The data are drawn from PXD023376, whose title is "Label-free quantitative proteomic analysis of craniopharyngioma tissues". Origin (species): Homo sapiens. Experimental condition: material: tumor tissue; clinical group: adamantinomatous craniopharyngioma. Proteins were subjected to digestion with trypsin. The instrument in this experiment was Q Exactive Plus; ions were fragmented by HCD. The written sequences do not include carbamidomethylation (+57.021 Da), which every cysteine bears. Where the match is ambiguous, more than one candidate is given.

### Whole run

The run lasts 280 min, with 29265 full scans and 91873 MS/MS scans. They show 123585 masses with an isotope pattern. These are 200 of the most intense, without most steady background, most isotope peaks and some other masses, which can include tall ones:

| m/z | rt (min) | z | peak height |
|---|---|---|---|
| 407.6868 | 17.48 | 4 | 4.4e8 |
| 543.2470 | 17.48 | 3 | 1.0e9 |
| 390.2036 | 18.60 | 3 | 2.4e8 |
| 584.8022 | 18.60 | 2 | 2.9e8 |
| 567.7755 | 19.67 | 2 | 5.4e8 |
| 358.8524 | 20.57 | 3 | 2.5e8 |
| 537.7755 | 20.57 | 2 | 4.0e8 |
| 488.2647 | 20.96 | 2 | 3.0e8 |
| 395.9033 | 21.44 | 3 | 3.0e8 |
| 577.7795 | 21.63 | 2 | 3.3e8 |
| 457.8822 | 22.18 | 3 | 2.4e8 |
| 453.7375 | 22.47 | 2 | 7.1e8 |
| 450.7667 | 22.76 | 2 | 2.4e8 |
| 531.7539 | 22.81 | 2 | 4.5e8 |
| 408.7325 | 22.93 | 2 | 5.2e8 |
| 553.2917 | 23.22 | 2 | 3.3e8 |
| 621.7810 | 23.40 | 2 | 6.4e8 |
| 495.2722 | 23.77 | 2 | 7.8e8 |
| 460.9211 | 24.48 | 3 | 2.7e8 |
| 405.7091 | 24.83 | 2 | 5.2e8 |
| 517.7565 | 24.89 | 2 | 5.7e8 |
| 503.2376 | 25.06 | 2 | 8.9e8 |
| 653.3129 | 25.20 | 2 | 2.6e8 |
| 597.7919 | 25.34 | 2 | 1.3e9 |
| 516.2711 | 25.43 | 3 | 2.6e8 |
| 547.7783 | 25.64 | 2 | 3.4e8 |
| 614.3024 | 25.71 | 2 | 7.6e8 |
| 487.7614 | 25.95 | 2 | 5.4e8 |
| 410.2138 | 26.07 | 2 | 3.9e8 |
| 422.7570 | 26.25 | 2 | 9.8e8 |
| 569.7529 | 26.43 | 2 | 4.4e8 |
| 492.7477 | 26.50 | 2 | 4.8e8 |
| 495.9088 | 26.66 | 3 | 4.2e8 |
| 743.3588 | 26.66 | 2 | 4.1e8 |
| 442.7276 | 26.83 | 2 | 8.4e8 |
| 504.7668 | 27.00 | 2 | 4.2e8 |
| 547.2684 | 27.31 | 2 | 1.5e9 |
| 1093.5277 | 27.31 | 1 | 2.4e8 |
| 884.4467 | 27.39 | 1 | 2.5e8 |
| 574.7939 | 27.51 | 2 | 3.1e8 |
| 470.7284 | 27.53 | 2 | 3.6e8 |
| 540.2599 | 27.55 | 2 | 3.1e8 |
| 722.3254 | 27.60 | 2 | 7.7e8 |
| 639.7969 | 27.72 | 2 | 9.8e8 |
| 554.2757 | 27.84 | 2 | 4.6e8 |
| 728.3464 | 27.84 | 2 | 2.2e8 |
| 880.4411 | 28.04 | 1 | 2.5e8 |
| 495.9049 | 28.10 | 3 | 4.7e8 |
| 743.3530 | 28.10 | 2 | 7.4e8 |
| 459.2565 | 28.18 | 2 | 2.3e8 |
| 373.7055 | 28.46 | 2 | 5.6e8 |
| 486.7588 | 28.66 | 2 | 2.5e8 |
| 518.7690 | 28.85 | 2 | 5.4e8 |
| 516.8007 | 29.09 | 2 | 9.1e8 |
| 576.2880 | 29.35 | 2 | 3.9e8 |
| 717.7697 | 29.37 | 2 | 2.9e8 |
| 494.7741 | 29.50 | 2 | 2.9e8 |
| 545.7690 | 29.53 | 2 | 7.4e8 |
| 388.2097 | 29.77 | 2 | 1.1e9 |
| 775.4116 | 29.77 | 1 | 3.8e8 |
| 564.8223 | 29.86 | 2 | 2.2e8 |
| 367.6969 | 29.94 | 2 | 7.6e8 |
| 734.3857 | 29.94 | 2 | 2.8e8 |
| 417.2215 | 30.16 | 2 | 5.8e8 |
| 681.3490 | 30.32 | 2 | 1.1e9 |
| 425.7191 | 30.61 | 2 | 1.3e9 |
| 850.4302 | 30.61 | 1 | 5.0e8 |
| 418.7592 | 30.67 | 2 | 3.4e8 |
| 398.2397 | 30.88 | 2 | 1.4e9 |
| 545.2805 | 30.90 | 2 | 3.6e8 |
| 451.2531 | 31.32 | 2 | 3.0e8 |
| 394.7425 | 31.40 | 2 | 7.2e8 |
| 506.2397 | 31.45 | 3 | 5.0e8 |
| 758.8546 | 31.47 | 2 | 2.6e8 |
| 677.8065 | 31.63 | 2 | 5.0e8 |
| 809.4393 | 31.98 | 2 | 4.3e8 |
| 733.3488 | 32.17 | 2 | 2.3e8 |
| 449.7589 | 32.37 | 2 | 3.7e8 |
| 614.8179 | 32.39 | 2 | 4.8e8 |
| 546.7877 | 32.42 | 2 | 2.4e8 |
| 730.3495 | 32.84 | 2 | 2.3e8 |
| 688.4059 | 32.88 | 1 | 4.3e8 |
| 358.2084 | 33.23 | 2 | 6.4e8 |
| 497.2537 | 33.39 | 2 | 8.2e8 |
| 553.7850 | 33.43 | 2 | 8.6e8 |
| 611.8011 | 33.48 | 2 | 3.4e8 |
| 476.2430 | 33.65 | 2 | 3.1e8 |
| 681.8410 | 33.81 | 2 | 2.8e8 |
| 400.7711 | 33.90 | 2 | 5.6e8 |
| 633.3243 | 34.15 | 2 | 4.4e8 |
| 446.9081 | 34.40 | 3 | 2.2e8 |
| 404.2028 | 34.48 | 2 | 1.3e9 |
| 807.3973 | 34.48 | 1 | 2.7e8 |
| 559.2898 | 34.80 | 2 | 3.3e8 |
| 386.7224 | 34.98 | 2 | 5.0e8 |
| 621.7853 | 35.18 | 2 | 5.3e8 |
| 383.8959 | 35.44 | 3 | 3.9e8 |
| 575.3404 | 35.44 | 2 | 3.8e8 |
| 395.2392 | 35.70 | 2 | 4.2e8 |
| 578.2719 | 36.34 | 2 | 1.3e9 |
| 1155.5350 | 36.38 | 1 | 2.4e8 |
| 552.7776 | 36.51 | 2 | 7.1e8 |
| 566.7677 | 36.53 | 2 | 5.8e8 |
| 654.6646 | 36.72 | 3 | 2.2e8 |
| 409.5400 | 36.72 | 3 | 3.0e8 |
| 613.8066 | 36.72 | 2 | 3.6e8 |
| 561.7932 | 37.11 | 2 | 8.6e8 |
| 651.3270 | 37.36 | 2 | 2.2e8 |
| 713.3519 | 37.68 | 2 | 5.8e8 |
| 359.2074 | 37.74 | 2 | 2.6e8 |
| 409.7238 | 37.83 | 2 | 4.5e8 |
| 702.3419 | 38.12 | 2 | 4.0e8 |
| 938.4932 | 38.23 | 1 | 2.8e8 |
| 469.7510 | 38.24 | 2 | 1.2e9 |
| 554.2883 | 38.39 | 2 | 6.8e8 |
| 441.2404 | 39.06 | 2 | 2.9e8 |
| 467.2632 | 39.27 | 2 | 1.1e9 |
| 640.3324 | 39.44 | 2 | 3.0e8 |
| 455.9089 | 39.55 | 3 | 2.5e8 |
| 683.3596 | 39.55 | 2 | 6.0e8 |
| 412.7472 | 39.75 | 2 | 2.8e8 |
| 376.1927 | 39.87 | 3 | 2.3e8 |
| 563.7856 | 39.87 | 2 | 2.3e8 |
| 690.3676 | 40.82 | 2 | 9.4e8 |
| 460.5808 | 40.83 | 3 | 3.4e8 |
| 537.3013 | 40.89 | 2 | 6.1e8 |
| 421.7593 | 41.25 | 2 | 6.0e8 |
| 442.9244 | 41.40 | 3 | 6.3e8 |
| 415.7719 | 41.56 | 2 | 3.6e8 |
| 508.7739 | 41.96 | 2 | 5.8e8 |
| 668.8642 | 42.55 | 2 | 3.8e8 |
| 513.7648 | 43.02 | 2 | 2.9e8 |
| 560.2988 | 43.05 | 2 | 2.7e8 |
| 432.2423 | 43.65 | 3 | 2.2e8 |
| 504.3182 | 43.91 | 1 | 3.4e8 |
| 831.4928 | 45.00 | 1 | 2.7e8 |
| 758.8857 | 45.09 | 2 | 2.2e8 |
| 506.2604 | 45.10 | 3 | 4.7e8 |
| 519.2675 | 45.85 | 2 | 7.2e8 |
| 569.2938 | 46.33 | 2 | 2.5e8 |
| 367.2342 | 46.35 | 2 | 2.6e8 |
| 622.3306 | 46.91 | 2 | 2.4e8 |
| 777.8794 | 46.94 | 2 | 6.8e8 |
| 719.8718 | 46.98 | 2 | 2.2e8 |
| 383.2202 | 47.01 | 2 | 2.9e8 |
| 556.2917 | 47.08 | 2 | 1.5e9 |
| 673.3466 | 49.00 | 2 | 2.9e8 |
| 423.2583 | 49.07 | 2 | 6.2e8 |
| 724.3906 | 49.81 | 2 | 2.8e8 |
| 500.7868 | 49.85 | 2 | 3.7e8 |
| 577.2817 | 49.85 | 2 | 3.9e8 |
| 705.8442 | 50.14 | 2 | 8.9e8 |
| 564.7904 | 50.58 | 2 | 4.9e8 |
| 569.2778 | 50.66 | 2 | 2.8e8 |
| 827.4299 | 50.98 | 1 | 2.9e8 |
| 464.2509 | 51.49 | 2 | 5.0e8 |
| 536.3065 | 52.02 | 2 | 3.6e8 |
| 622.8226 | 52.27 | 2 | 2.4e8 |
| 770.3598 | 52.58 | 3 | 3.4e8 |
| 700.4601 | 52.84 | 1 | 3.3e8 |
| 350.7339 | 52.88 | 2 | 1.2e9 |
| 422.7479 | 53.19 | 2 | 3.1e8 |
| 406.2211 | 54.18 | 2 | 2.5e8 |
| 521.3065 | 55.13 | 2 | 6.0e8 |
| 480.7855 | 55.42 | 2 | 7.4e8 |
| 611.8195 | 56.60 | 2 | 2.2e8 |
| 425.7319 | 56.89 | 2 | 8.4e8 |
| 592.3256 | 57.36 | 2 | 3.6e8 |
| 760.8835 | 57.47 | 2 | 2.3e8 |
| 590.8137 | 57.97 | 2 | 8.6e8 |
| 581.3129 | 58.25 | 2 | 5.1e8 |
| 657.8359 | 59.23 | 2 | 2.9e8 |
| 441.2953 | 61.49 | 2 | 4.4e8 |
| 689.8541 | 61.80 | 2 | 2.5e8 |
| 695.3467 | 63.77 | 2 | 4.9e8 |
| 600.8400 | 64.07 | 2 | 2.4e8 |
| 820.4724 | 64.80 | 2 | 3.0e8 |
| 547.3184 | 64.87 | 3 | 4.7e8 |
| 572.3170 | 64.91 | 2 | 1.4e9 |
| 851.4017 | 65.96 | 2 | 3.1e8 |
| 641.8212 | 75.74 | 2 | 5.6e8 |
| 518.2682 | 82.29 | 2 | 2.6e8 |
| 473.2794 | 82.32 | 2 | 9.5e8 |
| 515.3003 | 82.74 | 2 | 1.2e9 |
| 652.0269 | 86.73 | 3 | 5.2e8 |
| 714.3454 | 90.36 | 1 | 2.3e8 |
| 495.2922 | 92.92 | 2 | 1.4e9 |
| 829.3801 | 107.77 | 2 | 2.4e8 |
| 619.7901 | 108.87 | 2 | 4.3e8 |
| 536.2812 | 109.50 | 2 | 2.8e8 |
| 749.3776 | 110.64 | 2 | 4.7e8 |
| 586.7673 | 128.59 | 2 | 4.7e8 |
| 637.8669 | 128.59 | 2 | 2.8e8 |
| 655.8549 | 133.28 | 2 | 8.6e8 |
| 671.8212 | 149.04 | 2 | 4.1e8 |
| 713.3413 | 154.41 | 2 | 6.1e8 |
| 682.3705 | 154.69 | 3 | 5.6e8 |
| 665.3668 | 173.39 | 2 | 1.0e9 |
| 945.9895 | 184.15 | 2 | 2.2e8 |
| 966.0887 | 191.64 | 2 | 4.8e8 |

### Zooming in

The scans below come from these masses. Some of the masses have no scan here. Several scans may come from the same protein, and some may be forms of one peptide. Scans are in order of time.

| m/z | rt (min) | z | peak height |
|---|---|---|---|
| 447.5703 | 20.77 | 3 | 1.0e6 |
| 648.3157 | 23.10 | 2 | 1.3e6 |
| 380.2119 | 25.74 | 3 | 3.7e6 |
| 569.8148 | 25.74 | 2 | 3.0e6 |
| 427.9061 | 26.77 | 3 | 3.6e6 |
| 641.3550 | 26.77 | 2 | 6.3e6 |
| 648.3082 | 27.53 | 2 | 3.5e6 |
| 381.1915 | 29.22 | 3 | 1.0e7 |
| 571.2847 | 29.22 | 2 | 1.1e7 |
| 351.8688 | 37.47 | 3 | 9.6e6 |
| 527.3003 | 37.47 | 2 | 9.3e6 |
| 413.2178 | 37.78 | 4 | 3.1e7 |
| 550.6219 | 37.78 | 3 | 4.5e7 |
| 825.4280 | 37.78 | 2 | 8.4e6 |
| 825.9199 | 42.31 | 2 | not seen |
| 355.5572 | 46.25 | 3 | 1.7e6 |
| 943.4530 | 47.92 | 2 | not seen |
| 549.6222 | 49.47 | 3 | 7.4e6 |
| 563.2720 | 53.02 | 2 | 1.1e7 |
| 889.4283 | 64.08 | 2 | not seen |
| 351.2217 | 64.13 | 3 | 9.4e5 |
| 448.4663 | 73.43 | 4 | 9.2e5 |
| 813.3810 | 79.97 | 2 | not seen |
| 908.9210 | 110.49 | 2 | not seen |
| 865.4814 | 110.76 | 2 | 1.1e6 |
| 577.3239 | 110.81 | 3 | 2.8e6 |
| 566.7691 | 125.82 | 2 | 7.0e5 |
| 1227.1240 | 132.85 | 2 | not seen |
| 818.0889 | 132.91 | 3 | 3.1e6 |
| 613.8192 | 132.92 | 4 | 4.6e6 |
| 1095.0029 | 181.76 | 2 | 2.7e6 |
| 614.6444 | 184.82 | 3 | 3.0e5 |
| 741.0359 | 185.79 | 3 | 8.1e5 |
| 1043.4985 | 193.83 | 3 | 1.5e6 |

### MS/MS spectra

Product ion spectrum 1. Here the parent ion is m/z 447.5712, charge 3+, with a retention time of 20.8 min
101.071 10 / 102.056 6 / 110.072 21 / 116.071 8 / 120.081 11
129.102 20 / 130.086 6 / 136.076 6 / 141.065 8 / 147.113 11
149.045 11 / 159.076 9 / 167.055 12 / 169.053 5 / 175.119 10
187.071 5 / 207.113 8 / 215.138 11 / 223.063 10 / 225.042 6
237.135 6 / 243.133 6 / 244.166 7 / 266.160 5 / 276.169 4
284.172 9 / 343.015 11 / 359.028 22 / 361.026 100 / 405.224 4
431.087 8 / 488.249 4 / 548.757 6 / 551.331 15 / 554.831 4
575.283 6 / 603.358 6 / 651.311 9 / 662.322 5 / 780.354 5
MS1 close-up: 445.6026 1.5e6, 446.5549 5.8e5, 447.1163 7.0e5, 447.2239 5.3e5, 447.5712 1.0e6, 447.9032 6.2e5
Fragment matches: 147.11 y1 +K, 284.17 y2 +H, 551.33 y5 +PAV, 276.17 y5^2, 488.25 b4, 575.28 b5 +S, 662.32 b6 +S, 129.10 y1-H2O, 130.09 y1-NH3, 266.16 y2-H2O, 405.22 internal-PAVH, 101.07 Imm-Q, 110.07 Imm-H, 120.08 Imm-F
Interpretation: KPDFSSQPAVHK
Certainty: 99%

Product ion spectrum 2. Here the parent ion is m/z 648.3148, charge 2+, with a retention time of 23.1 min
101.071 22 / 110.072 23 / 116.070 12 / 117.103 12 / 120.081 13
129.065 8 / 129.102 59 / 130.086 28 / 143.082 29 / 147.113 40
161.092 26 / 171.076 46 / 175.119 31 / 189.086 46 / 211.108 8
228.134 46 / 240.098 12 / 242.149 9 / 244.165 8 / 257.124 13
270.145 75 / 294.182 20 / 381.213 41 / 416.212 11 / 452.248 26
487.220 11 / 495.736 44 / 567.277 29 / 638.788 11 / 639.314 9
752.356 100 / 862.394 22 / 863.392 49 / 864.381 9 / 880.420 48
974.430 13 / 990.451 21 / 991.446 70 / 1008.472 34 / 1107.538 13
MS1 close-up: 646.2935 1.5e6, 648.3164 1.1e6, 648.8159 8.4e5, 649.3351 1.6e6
Fragment matches: 147.11 y1 +K, 294.18 y2 +F, 381.21 y3 +S, 452.25 y4 +A, 567.28 y5 +D, 752.36 y7 +GQ, 880.42 y8 +Q, 1008.47 y9 +Q, 1107.54 y10 +V, 189.09 b2 +ST, 416.21 b4 +VQ, 129.10 y1-H2O, 130.09 y1-NH3, 862.39 y8-H2O, 863.39 y8-NH3, 990.45 y9-H2O, 991.45 y9-NH3, 495.74 y9-H2O^2, 171.08 b2-H2O, 270.15 b3-H2O, 161.09 a2, 639.31 precursor-H2O^2, 228.13 internal-VQ, 257.12 internal-QQ, 101.07 Imm-Q, 120.08 Imm-F
Interpretation: STVQQGQDASFK
Certainty: 99%

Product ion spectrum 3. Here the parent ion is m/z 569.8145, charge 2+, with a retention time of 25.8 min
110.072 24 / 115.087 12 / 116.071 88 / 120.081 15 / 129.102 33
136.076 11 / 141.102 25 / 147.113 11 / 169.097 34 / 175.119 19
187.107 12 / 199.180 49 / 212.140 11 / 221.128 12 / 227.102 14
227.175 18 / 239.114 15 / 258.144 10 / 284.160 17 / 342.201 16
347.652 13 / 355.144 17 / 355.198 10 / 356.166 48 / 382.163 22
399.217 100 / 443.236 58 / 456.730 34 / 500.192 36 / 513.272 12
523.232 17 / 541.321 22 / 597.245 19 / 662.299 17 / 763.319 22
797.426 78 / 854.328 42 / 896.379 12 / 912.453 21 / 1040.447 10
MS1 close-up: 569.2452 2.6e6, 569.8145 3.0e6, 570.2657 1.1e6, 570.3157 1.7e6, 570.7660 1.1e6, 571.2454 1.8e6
Fragment matches: 175.12 y1 +R, 443.24 y4 +PGN, 797.43 y7 +PEK, 399.22 y7^2, 912.45 y8 +D, 456.73 y8^2, 513.27 y9^2 +L, 227.18 b2 +LL, 342.20 b3 +D, 199.18 a2, 355.20 internal-PEK
Interpretation: LLDPEKPGNR
Certainty: 99%

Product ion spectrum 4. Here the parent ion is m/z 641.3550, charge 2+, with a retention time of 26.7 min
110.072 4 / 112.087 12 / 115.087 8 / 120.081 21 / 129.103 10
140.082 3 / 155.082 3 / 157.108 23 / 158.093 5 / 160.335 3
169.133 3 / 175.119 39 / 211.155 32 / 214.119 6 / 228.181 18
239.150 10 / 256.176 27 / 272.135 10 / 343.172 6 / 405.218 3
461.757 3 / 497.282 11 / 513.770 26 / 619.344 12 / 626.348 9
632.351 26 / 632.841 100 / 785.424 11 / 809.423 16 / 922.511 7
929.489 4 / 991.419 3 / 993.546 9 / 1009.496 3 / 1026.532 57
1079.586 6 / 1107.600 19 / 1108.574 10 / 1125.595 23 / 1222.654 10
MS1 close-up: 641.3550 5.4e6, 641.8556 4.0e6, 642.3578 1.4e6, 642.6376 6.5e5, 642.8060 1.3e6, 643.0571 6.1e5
Fragment matches: 175.12 y1 +R, 785.42 y7, 929.49 y9 +GS, 1026.53 y10 +P, 513.77 y10^2, 1125.60 y11 +V, 256.18 b2 +RV, 497.28 b5 +PGS, 809.42 b8 +PTN, 405.22 b8^2, 922.51 b9 +L, 461.76 b9^2, 993.55 b10 +A, 1107.60 b11 +N, 157.11 y1-H2O, 158.09 y1-NH3, 272.14 y2-NH3, 343.17 y3-NH3, 1009.50 y10-NH3, 1108.57 y11-NH3, 239.15 b2-NH3, 228.18 a2, 632.35 precursor-H2O^2, 632.84 precursor-NH3^2, 155.08 internal-PG, 112.09 Imm-R-NH3
Interpretation: RVPGSPTNLANR
Certainty: 99%

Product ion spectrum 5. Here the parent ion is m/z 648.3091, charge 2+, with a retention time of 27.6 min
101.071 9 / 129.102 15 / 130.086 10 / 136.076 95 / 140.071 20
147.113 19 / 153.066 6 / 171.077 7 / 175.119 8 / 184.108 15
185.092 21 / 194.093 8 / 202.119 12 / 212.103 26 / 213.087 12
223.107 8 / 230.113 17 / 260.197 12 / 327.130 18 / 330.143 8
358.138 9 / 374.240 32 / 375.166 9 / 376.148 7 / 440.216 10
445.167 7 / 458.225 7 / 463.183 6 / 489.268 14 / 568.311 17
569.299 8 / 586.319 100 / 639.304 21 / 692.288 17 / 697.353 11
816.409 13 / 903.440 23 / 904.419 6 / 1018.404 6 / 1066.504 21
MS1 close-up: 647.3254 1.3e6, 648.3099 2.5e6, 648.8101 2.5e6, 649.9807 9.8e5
Fragment matches: 147.11 y1 +K, 260.20 y2 +L, 374.24 y3 +N, 489.27 y4 +N(deam), 586.32 y5 +P, 816.41 y7 +TE, 903.44 y8 +S, 1066.50 y9 +Y, 230.11 b2 +QT, 129.10 y1-H2O, 130.09 y1-NH3, 697.35 y6-H2O, 212.10 b2-H2O, 213.09 b2-NH3, 375.17 b3-H2O, 376.15 b3-NH3, 463.18 b4-NH3, 692.29 b6-H2O, 1018.40 b9-H2O, 101.07 a1, 202.12 a2, 639.30 precursor-H2O^2, 327.13 internal-PN(deam)N, 440.22 internal-PN(deam)NL, 136.08 Imm-Y
Interpretation: QTYSTEPN(deam)NLK
Certainty: 80%
Not ruled out: QTYSTEPNN(deam)LK (20%)

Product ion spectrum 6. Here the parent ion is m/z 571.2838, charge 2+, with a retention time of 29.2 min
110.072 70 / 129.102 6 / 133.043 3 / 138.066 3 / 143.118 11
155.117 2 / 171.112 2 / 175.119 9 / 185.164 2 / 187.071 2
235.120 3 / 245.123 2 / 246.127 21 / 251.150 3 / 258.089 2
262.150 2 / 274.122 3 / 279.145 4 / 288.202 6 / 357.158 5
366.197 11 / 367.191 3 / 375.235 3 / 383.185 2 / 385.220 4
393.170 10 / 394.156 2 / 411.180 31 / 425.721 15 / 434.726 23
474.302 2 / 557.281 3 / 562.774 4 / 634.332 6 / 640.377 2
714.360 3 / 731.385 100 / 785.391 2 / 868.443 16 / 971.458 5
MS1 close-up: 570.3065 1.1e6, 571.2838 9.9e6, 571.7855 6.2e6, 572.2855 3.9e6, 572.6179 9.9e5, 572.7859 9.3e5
Fragment matches: 175.12 y1 +R, 262.15 y2 +S, 375.24 y3 +I, 474.30 y4 +V, 634.33 y5 +C, 731.39 y6 +P, 366.20 y6^2, 868.44 y7 +H, 434.73 y7^2, 274.12 b2 +CL, 411.18 b3 +H, 245.12 y2-NH3, 714.36 y6-NH3, 425.72 y7-H2O^2, 393.17 b3-H2O, 133.04 a1, 246.13 a2, 383.19 a3, 562.77 precursor-NH3^2, 235.12 internal-HP, 251.15 internal-LH, 258.09 internal-PC, 357.16 internal-PCV, 110.07 Imm-H
Interpretation: CLHPCVISR
Certainty: 99%

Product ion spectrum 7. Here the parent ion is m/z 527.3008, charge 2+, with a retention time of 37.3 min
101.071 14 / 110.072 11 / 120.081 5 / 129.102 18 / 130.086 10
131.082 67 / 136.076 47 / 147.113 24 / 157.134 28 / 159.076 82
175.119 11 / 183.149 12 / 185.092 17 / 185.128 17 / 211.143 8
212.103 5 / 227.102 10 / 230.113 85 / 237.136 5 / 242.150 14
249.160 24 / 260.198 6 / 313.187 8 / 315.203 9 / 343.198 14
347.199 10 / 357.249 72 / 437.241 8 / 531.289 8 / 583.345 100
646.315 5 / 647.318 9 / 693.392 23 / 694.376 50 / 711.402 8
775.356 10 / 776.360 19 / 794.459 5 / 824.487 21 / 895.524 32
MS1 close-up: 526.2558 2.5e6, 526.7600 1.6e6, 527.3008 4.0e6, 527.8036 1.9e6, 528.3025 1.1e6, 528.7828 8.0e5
Fragment matches: 147.11 y1 +K, 260.20 y2 +I, 357.25 y3 +P, 583.35 y5 +PE, 711.40 y6 +Q, 824.49 y7 +L, 895.52 y8 +A, 159.08 b2 +SA, 230.11 b3 +A, 343.20 b4 +L, 129.10 y1-H2O, 130.09 y1-NH3, 693.39 y6-H2O, 694.38 y6-NH3, 347.20 y6-H2O^2, 212.10 b3-H2O, 131.08 a2, 315.20 a4, 157.13 internal-AL-CO, 183.15 internal-PI-CO, 185.13 internal-AL, 211.14 internal-PI, 227.10 internal-PE, 242.15 internal-LQ, 313.19 internal-ALQ, 437.24 internal-PEPI, 101.07 Imm-Q
Interpretation: SAALQPEPIK
Certainty: 99%

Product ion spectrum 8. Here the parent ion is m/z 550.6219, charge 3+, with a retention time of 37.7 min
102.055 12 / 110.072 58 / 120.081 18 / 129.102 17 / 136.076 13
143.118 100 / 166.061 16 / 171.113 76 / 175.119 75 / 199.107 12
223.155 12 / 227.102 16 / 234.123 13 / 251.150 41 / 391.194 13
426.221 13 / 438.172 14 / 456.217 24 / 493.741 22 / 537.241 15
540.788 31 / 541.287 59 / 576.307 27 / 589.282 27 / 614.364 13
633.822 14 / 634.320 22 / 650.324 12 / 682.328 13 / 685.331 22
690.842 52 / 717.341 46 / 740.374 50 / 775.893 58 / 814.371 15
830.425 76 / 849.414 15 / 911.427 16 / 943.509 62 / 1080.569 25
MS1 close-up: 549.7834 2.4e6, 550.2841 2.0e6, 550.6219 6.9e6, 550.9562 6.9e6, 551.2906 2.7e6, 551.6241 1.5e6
Fragment matches: 175.12 y1 +R, 426.22 y3 +NH, 589.28 y4 +Y, 717.34 y5 +Q, 830.43 y6 +L, 943.51 y7 +L, 1080.57 y8 +H, 540.79 y8^2, 576.31 y9^2 +A, 633.82 y10^2 +D, 690.84 y11^2 +N, 740.37 y12^2 +V, 775.89 y13^2 +A, 171.11 b2 +VA, 682.33 y11-NH3^2, 143.12 a2, 223.16 internal-HL-CO, 251.15 internal-HL, 438.17 internal-NDAH, 110.07 Imm-H, 136.08 Imm-Y
Interpretation: VAVNDAHLLQYNHR
Certainty: 99%

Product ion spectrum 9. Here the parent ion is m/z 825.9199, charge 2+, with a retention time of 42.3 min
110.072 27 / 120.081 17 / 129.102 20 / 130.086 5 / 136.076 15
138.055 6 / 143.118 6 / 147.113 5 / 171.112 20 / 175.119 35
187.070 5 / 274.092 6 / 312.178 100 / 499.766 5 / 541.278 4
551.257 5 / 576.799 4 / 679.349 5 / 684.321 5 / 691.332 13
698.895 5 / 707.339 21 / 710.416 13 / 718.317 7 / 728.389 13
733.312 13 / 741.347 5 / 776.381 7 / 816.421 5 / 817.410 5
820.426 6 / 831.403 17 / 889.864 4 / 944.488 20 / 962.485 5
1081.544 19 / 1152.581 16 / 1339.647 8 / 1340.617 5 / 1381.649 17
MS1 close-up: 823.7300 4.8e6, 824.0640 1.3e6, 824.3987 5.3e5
Compared with scan 8, the neutral mass is about 0.98 Da heavier. Shared peaks include that scan's b2 and y1. Moved by the same mass, divided by the ion's charge: that scan's y5 to 718.32, y6 to 831.40, y7 to 944.49, y8 to 1081.54, y8^2 to 541.28.
Fragment matches: 175.12 y1 +R, 312.18 y2 +H, 718.32 y5 +QYN(deam), 831.40 y6 +L, 944.49 y7 +L, 1081.54 y8 +H, 541.28 y8^2, 1152.58 y9 +A, 576.80 y9^2, 1381.65 y11 +ND, 691.33 y11^2, 776.38 y13^2 +AV, 171.11 b2 +VA, 707.34 b7, 820.43 b8 +L, 1339.65 b12, 143.12 a2, 679.35 a7, 817.41 precursor-NH3^2, 187.07 internal-DA, 110.07 Imm-H, 136.08 Imm-Y
Interpretation: VAVNDAHLLQYN(deam)HR
Certainty: 99%

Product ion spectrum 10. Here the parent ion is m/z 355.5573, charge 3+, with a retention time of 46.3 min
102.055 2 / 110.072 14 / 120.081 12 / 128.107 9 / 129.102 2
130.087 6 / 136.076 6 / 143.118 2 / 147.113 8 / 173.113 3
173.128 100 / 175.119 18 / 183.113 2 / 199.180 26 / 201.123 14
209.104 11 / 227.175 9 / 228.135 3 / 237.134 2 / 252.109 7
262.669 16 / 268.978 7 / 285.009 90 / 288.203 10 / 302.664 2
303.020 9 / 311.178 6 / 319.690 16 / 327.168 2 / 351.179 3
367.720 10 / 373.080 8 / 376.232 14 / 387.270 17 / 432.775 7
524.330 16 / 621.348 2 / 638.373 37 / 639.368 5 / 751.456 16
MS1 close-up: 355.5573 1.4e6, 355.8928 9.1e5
Fragment matches: 175.12 y1 +R, 288.20 y2 +I, 387.27 y3 +V, 524.33 y4 +H, 262.67 y4^2, 638.37 y5 +N, 319.69 y5^2, 751.46 y6 +L, 376.23 y6^2, 432.78 y7^2 +I, 201.12 b2 +SI, 621.35 y5-NH3, 311.18 y5-NH3^2, 367.72 y6-NH3^2, 183.11 b2-H2O, 173.13 a2, 199.18 internal-II-CO, 227.18 internal-II, 228.14 internal-LN, 237.13 internal-HV, 252.11 internal-NH, 351.18 internal-NHV, 110.07 Imm-H
Interpretation: SIILNHVIR
Certainty: 99%

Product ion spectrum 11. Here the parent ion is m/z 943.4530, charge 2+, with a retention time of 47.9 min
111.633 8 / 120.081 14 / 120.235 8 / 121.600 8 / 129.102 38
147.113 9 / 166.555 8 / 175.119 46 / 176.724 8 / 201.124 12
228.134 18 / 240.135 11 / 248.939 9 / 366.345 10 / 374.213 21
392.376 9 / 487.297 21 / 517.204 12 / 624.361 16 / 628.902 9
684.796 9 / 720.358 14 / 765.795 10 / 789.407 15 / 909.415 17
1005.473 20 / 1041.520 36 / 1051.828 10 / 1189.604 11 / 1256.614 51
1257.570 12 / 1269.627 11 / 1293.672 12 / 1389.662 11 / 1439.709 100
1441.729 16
Fragment matches: 175.12 y1 +R, 374.21 y3 +AQ, 487.30 y4 +L, 624.36 y5 +H, 1041.52 y9, 1256.61 y11 +SQ, 228.13 b2 +IN, 517.20 b4 +CE
Interpretation: INCELSQGCSLHLAQR
Certainty: 99%

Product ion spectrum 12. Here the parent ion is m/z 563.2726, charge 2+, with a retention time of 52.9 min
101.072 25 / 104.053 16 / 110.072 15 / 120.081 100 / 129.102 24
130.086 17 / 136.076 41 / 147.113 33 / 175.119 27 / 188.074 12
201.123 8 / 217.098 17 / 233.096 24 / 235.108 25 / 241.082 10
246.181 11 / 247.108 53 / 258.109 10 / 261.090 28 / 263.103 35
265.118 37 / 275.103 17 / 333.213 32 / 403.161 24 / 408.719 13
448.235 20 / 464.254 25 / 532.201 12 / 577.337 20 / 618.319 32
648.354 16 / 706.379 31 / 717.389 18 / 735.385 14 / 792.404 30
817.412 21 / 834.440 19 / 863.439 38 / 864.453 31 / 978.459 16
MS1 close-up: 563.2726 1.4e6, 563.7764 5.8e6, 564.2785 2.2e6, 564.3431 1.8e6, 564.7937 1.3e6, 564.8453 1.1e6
Fragment matches: 175.12 y1 +R, 648.35 y6, 735.39 y7 +S, 792.40 y8 +G, 863.44 y9 +A, 978.46 y10 +D, 263.10 b2 +FD, 235.11 a2, 104.05 Imm-M, 120.08 Imm-F
Interpretation: FDAGSGMATIR
Certainty: 99%
Further peaks fit a co-eluting peptide: EYQELMSVK, 2+, precursor 563.78. Ions: 147.11 y1, 246.18 y2, 333.21 y3, 464.25 y4, 577.34 y5, 706.38 y6, 834.44 y7

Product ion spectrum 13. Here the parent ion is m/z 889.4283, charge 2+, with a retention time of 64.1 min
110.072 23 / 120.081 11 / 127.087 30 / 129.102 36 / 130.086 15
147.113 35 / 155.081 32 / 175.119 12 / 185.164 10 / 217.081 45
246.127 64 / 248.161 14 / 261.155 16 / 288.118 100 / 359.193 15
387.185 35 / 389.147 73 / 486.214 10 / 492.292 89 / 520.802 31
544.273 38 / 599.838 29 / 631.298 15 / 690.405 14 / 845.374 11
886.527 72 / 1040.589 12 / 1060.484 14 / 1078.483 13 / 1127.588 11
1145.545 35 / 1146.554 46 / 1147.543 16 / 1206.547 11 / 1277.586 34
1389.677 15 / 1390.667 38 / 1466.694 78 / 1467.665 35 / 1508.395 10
Fragment matches: 147.11 y1 +K, 261.16 y2 +N, 544.27 y5 +PAD, 631.30 y6 +S, 1078.48 y9 +FYH, 1206.55 y10 +Q, 1277.59 y11 +A, 1390.67 y12 +I, 217.08 b2 +SE, 288.12 b3 +A, 387.19 b4 +V, 1146.55 b10, 129.10 y1-H2O, 130.09 y1-NH3, 1060.48 y9-H2O, 359.19 a4, 110.07 Imm-H, 120.08 Imm-F
Interpretation: SEAVIAQFYHSPADNK with an M+1 precursor
Certainty: 99%

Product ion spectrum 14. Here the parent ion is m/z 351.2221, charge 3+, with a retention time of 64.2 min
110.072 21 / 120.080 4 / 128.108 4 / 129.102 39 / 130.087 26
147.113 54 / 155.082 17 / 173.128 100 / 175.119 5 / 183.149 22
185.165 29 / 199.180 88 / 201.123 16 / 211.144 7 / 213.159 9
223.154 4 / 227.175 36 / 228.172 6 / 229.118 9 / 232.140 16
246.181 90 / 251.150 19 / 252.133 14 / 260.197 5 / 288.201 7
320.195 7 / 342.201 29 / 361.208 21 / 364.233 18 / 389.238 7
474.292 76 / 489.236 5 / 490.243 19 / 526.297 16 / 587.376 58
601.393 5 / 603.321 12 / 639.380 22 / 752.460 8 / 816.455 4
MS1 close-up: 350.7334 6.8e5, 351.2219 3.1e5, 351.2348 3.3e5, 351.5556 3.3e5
Fragment matches: 147.11 y1 +K, 389.24 y3 +LE, 526.30 y4 +H, 639.38 y5 +L, 320.20 y5^2, 752.46 y6 +L, 201.12 b2 +SL, 129.10 y1-H2O, 130.09 y1-NH3, 173.13 a2, 364.23 internal-LLH, 110.07 Imm-H
Interpretation: SLVLLHLEK
Certainty: 99%

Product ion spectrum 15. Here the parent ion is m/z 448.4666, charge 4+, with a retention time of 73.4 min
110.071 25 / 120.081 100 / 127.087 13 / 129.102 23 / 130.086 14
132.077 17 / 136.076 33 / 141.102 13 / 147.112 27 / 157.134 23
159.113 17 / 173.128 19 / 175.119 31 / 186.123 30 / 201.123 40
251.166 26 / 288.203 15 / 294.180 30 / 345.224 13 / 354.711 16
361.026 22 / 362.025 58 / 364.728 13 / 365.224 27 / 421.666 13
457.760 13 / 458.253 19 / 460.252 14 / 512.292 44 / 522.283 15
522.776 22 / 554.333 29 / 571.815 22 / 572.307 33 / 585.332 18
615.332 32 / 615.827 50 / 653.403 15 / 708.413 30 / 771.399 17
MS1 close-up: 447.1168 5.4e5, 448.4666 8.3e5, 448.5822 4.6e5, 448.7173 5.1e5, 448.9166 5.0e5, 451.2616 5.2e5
Fragment matches: 175.12 y1 +R, 288.20 y2 +I, 512.29 y4 +SH, 708.41 y6 +PV, 354.71 y6^2, 186.12 a2, 110.07 Imm-H, 120.08 Imm-F, 136.08 Imm-Y
Interpretation: NVCYDHFFPVSHIR
Certainty: 90%

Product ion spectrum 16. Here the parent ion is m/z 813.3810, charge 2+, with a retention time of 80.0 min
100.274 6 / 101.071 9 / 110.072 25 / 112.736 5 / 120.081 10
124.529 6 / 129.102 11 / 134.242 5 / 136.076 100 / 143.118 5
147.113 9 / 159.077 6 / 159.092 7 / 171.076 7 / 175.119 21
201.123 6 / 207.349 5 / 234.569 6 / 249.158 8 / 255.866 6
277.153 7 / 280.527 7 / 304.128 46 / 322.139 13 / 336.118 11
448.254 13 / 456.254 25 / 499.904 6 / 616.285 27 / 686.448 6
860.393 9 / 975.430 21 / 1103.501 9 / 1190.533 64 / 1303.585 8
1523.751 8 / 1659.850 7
Fragment matches: 175.12 y1 +R, 456.25 y4 +PSP, 616.29 y5 +C, 975.43 y8 +DMI, 1103.50 y9 +Q, 1190.53 y10 +S, 159.08 b2 +AS, 322.14 b3 +Y, 304.13 b3-H2O, 201.12 internal-IS, 249.16 internal-YI-CO, 277.15 internal-YI, 101.07 Imm-Q, 136.08 Imm-Y
Interpretation: ASYISQDMICPSPR with an M+1 precursor
Certainty: 99%

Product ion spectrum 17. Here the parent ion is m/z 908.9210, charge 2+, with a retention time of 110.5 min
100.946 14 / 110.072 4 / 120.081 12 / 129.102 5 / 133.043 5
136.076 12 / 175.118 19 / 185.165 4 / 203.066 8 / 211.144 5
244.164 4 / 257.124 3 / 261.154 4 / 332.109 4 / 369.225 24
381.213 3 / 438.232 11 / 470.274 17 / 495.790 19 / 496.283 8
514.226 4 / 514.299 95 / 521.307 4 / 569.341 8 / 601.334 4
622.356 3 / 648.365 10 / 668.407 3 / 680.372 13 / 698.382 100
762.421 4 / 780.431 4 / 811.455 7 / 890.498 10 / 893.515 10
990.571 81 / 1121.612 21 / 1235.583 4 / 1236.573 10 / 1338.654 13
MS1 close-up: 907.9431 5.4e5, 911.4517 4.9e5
Fragment matches: 175.12 y1 +R, 369.23 y3 +PP, 470.27 y4 +T, 569.34 y5 +V, 668.41 y6 +V, 893.52 y8 +PQ, 990.57 y9 +P, 495.79 y9^2, 1121.61 y10 +M, 1338.65 y12 +GC, 203.07 b2 +SD, 332.11 b3 +E, 521.31 internal-PPQVV, 622.36 internal-PPQVVT, 120.08 Imm-F, 133.04 Imm-C(cam)
Interpretation: SDEFGCMPPQVVTPPR
Certainty: 99%

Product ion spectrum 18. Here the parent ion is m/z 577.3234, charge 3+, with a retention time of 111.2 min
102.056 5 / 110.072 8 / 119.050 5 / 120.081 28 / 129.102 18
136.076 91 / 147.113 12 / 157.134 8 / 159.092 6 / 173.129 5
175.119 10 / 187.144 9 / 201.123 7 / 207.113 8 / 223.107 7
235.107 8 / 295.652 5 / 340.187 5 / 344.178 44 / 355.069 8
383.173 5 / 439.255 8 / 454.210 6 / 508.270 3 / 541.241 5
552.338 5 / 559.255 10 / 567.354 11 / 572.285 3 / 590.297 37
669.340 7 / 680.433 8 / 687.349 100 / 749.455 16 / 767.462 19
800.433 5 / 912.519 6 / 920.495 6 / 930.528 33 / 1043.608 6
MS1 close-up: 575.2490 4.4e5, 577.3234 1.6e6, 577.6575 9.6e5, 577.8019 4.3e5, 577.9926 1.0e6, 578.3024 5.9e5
Fragment matches: 147.11 y1 +K, 590.30 y6, 295.65 y6^2, 687.35 y7 +P, 344.18 y7^2, 800.43 y8 +L, 567.35 b5, 680.43 b6 +I, 767.46 b7 +S, 930.53 b8 +Y, 1043.61 b9 +L, 129.10 y1-H2O, 572.29 y6-H2O, 669.34 y7-H2O, 749.46 b7-H2O, 912.52 b8-H2O, 173.13 internal-IS-CO, 201.12 internal-IS, 340.19 internal-PEL, 383.17 internal-PPGM, 439.26 internal-PELV, 454.21 internal-PPGMA, 541.24 internal-PPGMAS, 552.34 internal-PELVI, 102.06 Imm-E, 136.08 Imm-Y
Interpretation: KPELVISYLPPGMASK
Certainty: 90%

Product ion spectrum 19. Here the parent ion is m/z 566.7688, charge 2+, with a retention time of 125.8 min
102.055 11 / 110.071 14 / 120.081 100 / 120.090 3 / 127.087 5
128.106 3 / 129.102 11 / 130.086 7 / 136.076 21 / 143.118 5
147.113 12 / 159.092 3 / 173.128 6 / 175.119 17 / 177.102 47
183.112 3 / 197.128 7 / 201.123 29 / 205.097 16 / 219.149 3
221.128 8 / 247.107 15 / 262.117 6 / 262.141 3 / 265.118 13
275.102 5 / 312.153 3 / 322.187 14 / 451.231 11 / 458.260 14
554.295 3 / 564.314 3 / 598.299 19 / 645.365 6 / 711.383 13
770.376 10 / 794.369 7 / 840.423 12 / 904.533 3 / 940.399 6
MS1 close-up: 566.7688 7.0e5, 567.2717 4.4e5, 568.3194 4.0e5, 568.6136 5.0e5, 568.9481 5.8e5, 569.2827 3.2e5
Fragment matches: 175.12 y1 +R, 322.19 y2 +F, 451.23 y3 +E, 598.30 y4 +F, 711.38 y5 +L, 840.42 y6 +E, 275.10 b2-H2O, 102.06 a1, 265.12 a2, 120.08 Imm-F, 136.08 Imm-Y
Interpretation: EYELFEFR
Certainty: 99%

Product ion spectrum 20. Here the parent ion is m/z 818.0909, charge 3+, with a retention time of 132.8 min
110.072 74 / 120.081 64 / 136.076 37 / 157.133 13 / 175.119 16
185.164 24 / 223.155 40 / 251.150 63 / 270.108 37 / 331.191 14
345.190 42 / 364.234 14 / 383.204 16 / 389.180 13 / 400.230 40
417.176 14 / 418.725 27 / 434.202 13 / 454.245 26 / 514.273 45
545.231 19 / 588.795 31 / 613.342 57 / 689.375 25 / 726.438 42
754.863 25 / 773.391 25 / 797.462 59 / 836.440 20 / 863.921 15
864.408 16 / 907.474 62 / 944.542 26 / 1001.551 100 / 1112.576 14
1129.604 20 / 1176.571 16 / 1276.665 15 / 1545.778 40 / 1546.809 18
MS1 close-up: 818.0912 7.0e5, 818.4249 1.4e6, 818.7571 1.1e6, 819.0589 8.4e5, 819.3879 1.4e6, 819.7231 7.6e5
Fragment matches: 175.12 y1 +R, 400.23 y3 +PQ, 514.27 y4 +N, 613.34 y5 +V, 797.46 y7 +AL, 944.54 y8 +F, 1001.55 y9 +G, 1129.60 y10 +Q, 1276.67 y11 +F, 1545.78 y14 +PGD, 773.39 y14^2, 251.15 b2 +HL, 364.23 b3 +I, 689.38 b6 +STH, 345.19 b6^2, 836.44 b7 +F, 418.73 b7^2, 907.47 b8 +A, 454.25 b8^2, 1176.57 b11 +PGD, 588.80 b11^2, 754.86 b14^2 +FQG, 863.92 b16^2 +FA, 383.20 y3-NH3, 1112.58 y10-NH3, 223.16 a2, 270.11 internal-PGD, 417.18 internal-PGDF, 545.23 internal-PGDFQ, 110.07 Imm-H, 120.08 Imm-F
Interpretation: HLISTHFAPGDFQGFALVNPQR
Certainty: 99%

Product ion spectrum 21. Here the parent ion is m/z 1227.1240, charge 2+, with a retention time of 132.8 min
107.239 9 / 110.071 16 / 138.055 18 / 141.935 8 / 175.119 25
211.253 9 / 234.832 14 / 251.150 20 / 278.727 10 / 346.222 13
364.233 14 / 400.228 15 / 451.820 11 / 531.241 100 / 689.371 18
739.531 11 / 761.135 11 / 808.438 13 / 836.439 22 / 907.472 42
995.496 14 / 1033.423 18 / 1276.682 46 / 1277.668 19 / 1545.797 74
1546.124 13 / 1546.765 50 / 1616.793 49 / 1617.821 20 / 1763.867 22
Fragment matches: 175.12 y1 +R, 400.23 y3 +PQ, 1276.68 y11, 1545.80 y14 +PGD, 1616.79 y15 +A, 1763.87 y16 +F, 251.15 b2 +HL, 364.23 b3 +I, 689.37 b6 +STH, 836.44 b7 +F, 907.47 b8 +A, 346.22 b3-H2O, 110.07 Imm-H
Interpretation: HLISTHFAPGDFQGFALVNPQR with an M+1 precursor
Certainty: 70%
Not ruled out: HLISTHFAPGDFQGFALVN(deam)PQR (10%)

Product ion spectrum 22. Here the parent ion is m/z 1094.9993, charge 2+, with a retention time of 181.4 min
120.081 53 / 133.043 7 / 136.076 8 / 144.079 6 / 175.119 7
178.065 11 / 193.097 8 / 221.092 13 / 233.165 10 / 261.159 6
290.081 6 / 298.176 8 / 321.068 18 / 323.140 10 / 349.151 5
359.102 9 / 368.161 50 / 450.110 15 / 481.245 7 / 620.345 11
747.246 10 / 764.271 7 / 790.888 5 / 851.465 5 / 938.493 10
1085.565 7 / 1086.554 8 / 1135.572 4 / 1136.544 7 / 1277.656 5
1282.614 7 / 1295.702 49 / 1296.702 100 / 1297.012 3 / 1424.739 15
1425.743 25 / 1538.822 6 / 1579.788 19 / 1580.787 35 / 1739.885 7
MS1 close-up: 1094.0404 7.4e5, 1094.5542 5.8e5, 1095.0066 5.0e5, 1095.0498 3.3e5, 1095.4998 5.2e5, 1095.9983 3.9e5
Fragment matches: 175.12 y1 +R, 851.47 y7, 938.49 y8 +S, 1085.57 y9 +F, 1295.70 y11 +PL, 1424.74 y12 +E, 1739.89 y15 +SN(deam)L, 321.07 b2 +CC, 450.11 b3 +E, 747.25 b6-H2O, 133.04 a1, 120.08 Imm-F, 136.08 Imm-Y, 1425.74 y12 M+1
Interpretation: CCESN(deam)LEPLFSGYIETLR
Certainty: 20%
Not ruled out: CCESNLEPLFSGYIETLR with an M+1 precursor (15%)

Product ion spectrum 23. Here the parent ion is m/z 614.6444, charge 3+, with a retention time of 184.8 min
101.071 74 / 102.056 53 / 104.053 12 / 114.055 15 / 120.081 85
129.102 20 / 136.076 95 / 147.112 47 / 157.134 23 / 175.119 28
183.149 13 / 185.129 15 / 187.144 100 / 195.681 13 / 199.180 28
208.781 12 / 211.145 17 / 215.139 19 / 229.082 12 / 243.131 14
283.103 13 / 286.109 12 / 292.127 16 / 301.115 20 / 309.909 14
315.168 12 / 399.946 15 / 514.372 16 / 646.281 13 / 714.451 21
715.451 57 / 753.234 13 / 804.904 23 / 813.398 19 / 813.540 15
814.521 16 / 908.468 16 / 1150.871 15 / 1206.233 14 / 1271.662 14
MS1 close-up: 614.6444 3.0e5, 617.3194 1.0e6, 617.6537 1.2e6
Fragment matches: none made
Interpretation: no reliable match

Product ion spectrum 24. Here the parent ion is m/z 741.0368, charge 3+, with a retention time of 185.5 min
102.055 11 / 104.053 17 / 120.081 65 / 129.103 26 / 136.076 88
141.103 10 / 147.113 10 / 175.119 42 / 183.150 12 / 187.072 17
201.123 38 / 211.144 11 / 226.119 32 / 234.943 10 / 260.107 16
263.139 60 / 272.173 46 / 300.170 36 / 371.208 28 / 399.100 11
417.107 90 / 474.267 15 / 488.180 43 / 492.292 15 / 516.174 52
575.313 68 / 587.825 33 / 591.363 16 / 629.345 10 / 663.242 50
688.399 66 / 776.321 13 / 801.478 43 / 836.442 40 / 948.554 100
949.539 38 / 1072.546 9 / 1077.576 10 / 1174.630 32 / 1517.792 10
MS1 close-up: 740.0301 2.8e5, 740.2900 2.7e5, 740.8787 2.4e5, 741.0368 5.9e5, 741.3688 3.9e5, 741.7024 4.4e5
Fragment matches: 175.12 y1 +R, 492.29 y4 +GLF, 591.36 y5 +V, 836.44 y7 +NM, 949.54 y8 +L, 1077.58 y9 +Q, 1174.63 y10 +P, 587.83 y10^2, 260.11 b2 +MQ, 102.06 Imm-E, 104.05 Imm-M, 120.08 Imm-F
Interpretation: MQAQAMLEGSPQLNMVGLFR
Certainty: 90%

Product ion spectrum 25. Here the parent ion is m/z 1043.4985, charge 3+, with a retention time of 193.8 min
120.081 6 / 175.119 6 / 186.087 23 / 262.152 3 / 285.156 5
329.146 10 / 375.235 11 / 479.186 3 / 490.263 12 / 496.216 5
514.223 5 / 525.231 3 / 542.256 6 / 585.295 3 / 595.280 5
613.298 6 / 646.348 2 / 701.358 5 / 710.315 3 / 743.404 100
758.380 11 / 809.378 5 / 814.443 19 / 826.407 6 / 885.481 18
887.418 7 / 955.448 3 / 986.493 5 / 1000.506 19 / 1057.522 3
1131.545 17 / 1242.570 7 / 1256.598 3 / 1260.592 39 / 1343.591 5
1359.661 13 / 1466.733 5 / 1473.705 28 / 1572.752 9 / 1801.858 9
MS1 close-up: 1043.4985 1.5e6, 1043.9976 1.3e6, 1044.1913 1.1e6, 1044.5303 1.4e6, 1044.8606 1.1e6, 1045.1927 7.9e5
Fragment matches: 175.12 y1 +R, 262.15 y2 +S, 375.24 y3 +L, 490.26 y4 +N(deam), 595.28 y10^2, 1260.59 y11 +A, 1359.66 y12 +V, 186.09 b2 +AN, 525.23 internal-VFDY, 120.08 Imm-F
Interpretation: ANPVFDYQLYFQEPGVAEAELEQN(deam)LSR
Certainty: 85%

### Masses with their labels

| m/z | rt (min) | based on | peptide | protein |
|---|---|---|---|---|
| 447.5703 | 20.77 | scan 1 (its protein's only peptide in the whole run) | KPDFSSQPAVHK | FGFR2 (rests on one peptide) |
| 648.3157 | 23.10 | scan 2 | STVQQGQDASFK | HSPG2 |
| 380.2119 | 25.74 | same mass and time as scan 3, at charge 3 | LLDPEKPGNR | SULF1 |
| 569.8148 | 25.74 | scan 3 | LLDPEKPGNR | SULF1 |
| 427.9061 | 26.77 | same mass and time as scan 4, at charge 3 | RVPGSPTNLANR | HSPG2 |
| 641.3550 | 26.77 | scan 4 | RVPGSPTNLANR | HSPG2 |
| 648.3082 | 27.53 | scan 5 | QTYSTEPN(deam)NLK (site uncertain) | RPL28 |
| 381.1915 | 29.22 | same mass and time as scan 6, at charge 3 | CLHPCVISR | CFH (or a close relative) |
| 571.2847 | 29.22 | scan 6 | CLHPCVISR | CFH (or a close relative) |
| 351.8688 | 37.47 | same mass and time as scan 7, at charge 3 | SAALQPEPIK | SORL1 |
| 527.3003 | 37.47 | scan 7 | SAALQPEPIK | SORL1 |
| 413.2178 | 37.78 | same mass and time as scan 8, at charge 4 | VAVNDAHLLQYNHR | LGALS3 |
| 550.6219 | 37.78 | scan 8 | VAVNDAHLLQYNHR | LGALS3 |
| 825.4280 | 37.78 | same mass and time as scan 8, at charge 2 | VAVNDAHLLQYNHR | LGALS3 |
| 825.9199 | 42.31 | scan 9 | VAVNDAHLLQYN(deam)HR | LGALS3 |
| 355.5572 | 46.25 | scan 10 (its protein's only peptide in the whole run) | SIILNHVIR | ELMO2 (rests on one peptide) |
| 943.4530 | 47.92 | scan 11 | INCELSQGCSLHLAQR | SORL1 |
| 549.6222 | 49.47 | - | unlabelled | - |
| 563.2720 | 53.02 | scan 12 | FDAGSGMATIR | HSPG2 |
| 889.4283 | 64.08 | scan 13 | SEAVIAQFYHSPADNK with an M+1 precursor | SORL1 |
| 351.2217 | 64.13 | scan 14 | SLVLLHLEK | PODN |
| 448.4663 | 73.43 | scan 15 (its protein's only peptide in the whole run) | NVCYDHFFPVSHIR | GJB6 (rests on one peptide) |
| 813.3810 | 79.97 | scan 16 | ASYISQDMICPSPR with an M+1 precursor | DUOX1 |
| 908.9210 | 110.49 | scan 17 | SDEFGCMPPQVVTPPR | HSPG2 |
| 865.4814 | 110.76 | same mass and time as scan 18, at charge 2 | KPELVISYLPPGMASK | GTF2I |
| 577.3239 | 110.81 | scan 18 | KPELVISYLPPGMASK | GTF2I |
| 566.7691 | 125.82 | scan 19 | EYELFEFR | VPS45 |
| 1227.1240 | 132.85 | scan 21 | HLISTHFAPGDFQGFALVNPQR with an M+1 precursor (modification uncertain) | HSPG2 |
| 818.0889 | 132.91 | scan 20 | HLISTHFAPGDFQGFALVNPQR | HSPG2 |
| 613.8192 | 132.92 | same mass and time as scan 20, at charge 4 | HLISTHFAPGDFQGFALVNPQR | HSPG2 |
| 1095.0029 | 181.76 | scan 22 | CCESN(deam)LEPLFSGYIETLR (only a guess) | KRT85 (or a close relative), if the peptide is right |
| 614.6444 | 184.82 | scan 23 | unlabelled | - |
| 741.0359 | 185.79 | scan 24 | MQAQAMLEGSPQLNMVGLFR | SLC25A24 |
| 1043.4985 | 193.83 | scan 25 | ANPVFDYQLYFQEPGVAEAELEQN(deam)LSR | EPHX2 |

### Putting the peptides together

- Scans 2, 4, 12, 17, 20 and 21: 5 peptides of Basement membrane-specific heparan sulfate proteoglycan core protein (HSPG2, P98160). These scans cover residues 398-413, 1342-1363, 3031-3042, 3708-3719 and 3737-3747 of its 4391 residues.
- Scans 7, 11 and 13: 3 peptides of Sortilin-related receptor (SORL1, Q92673). These scans cover residues 82-91, 160-175 and 465-480 of its 2214 residues.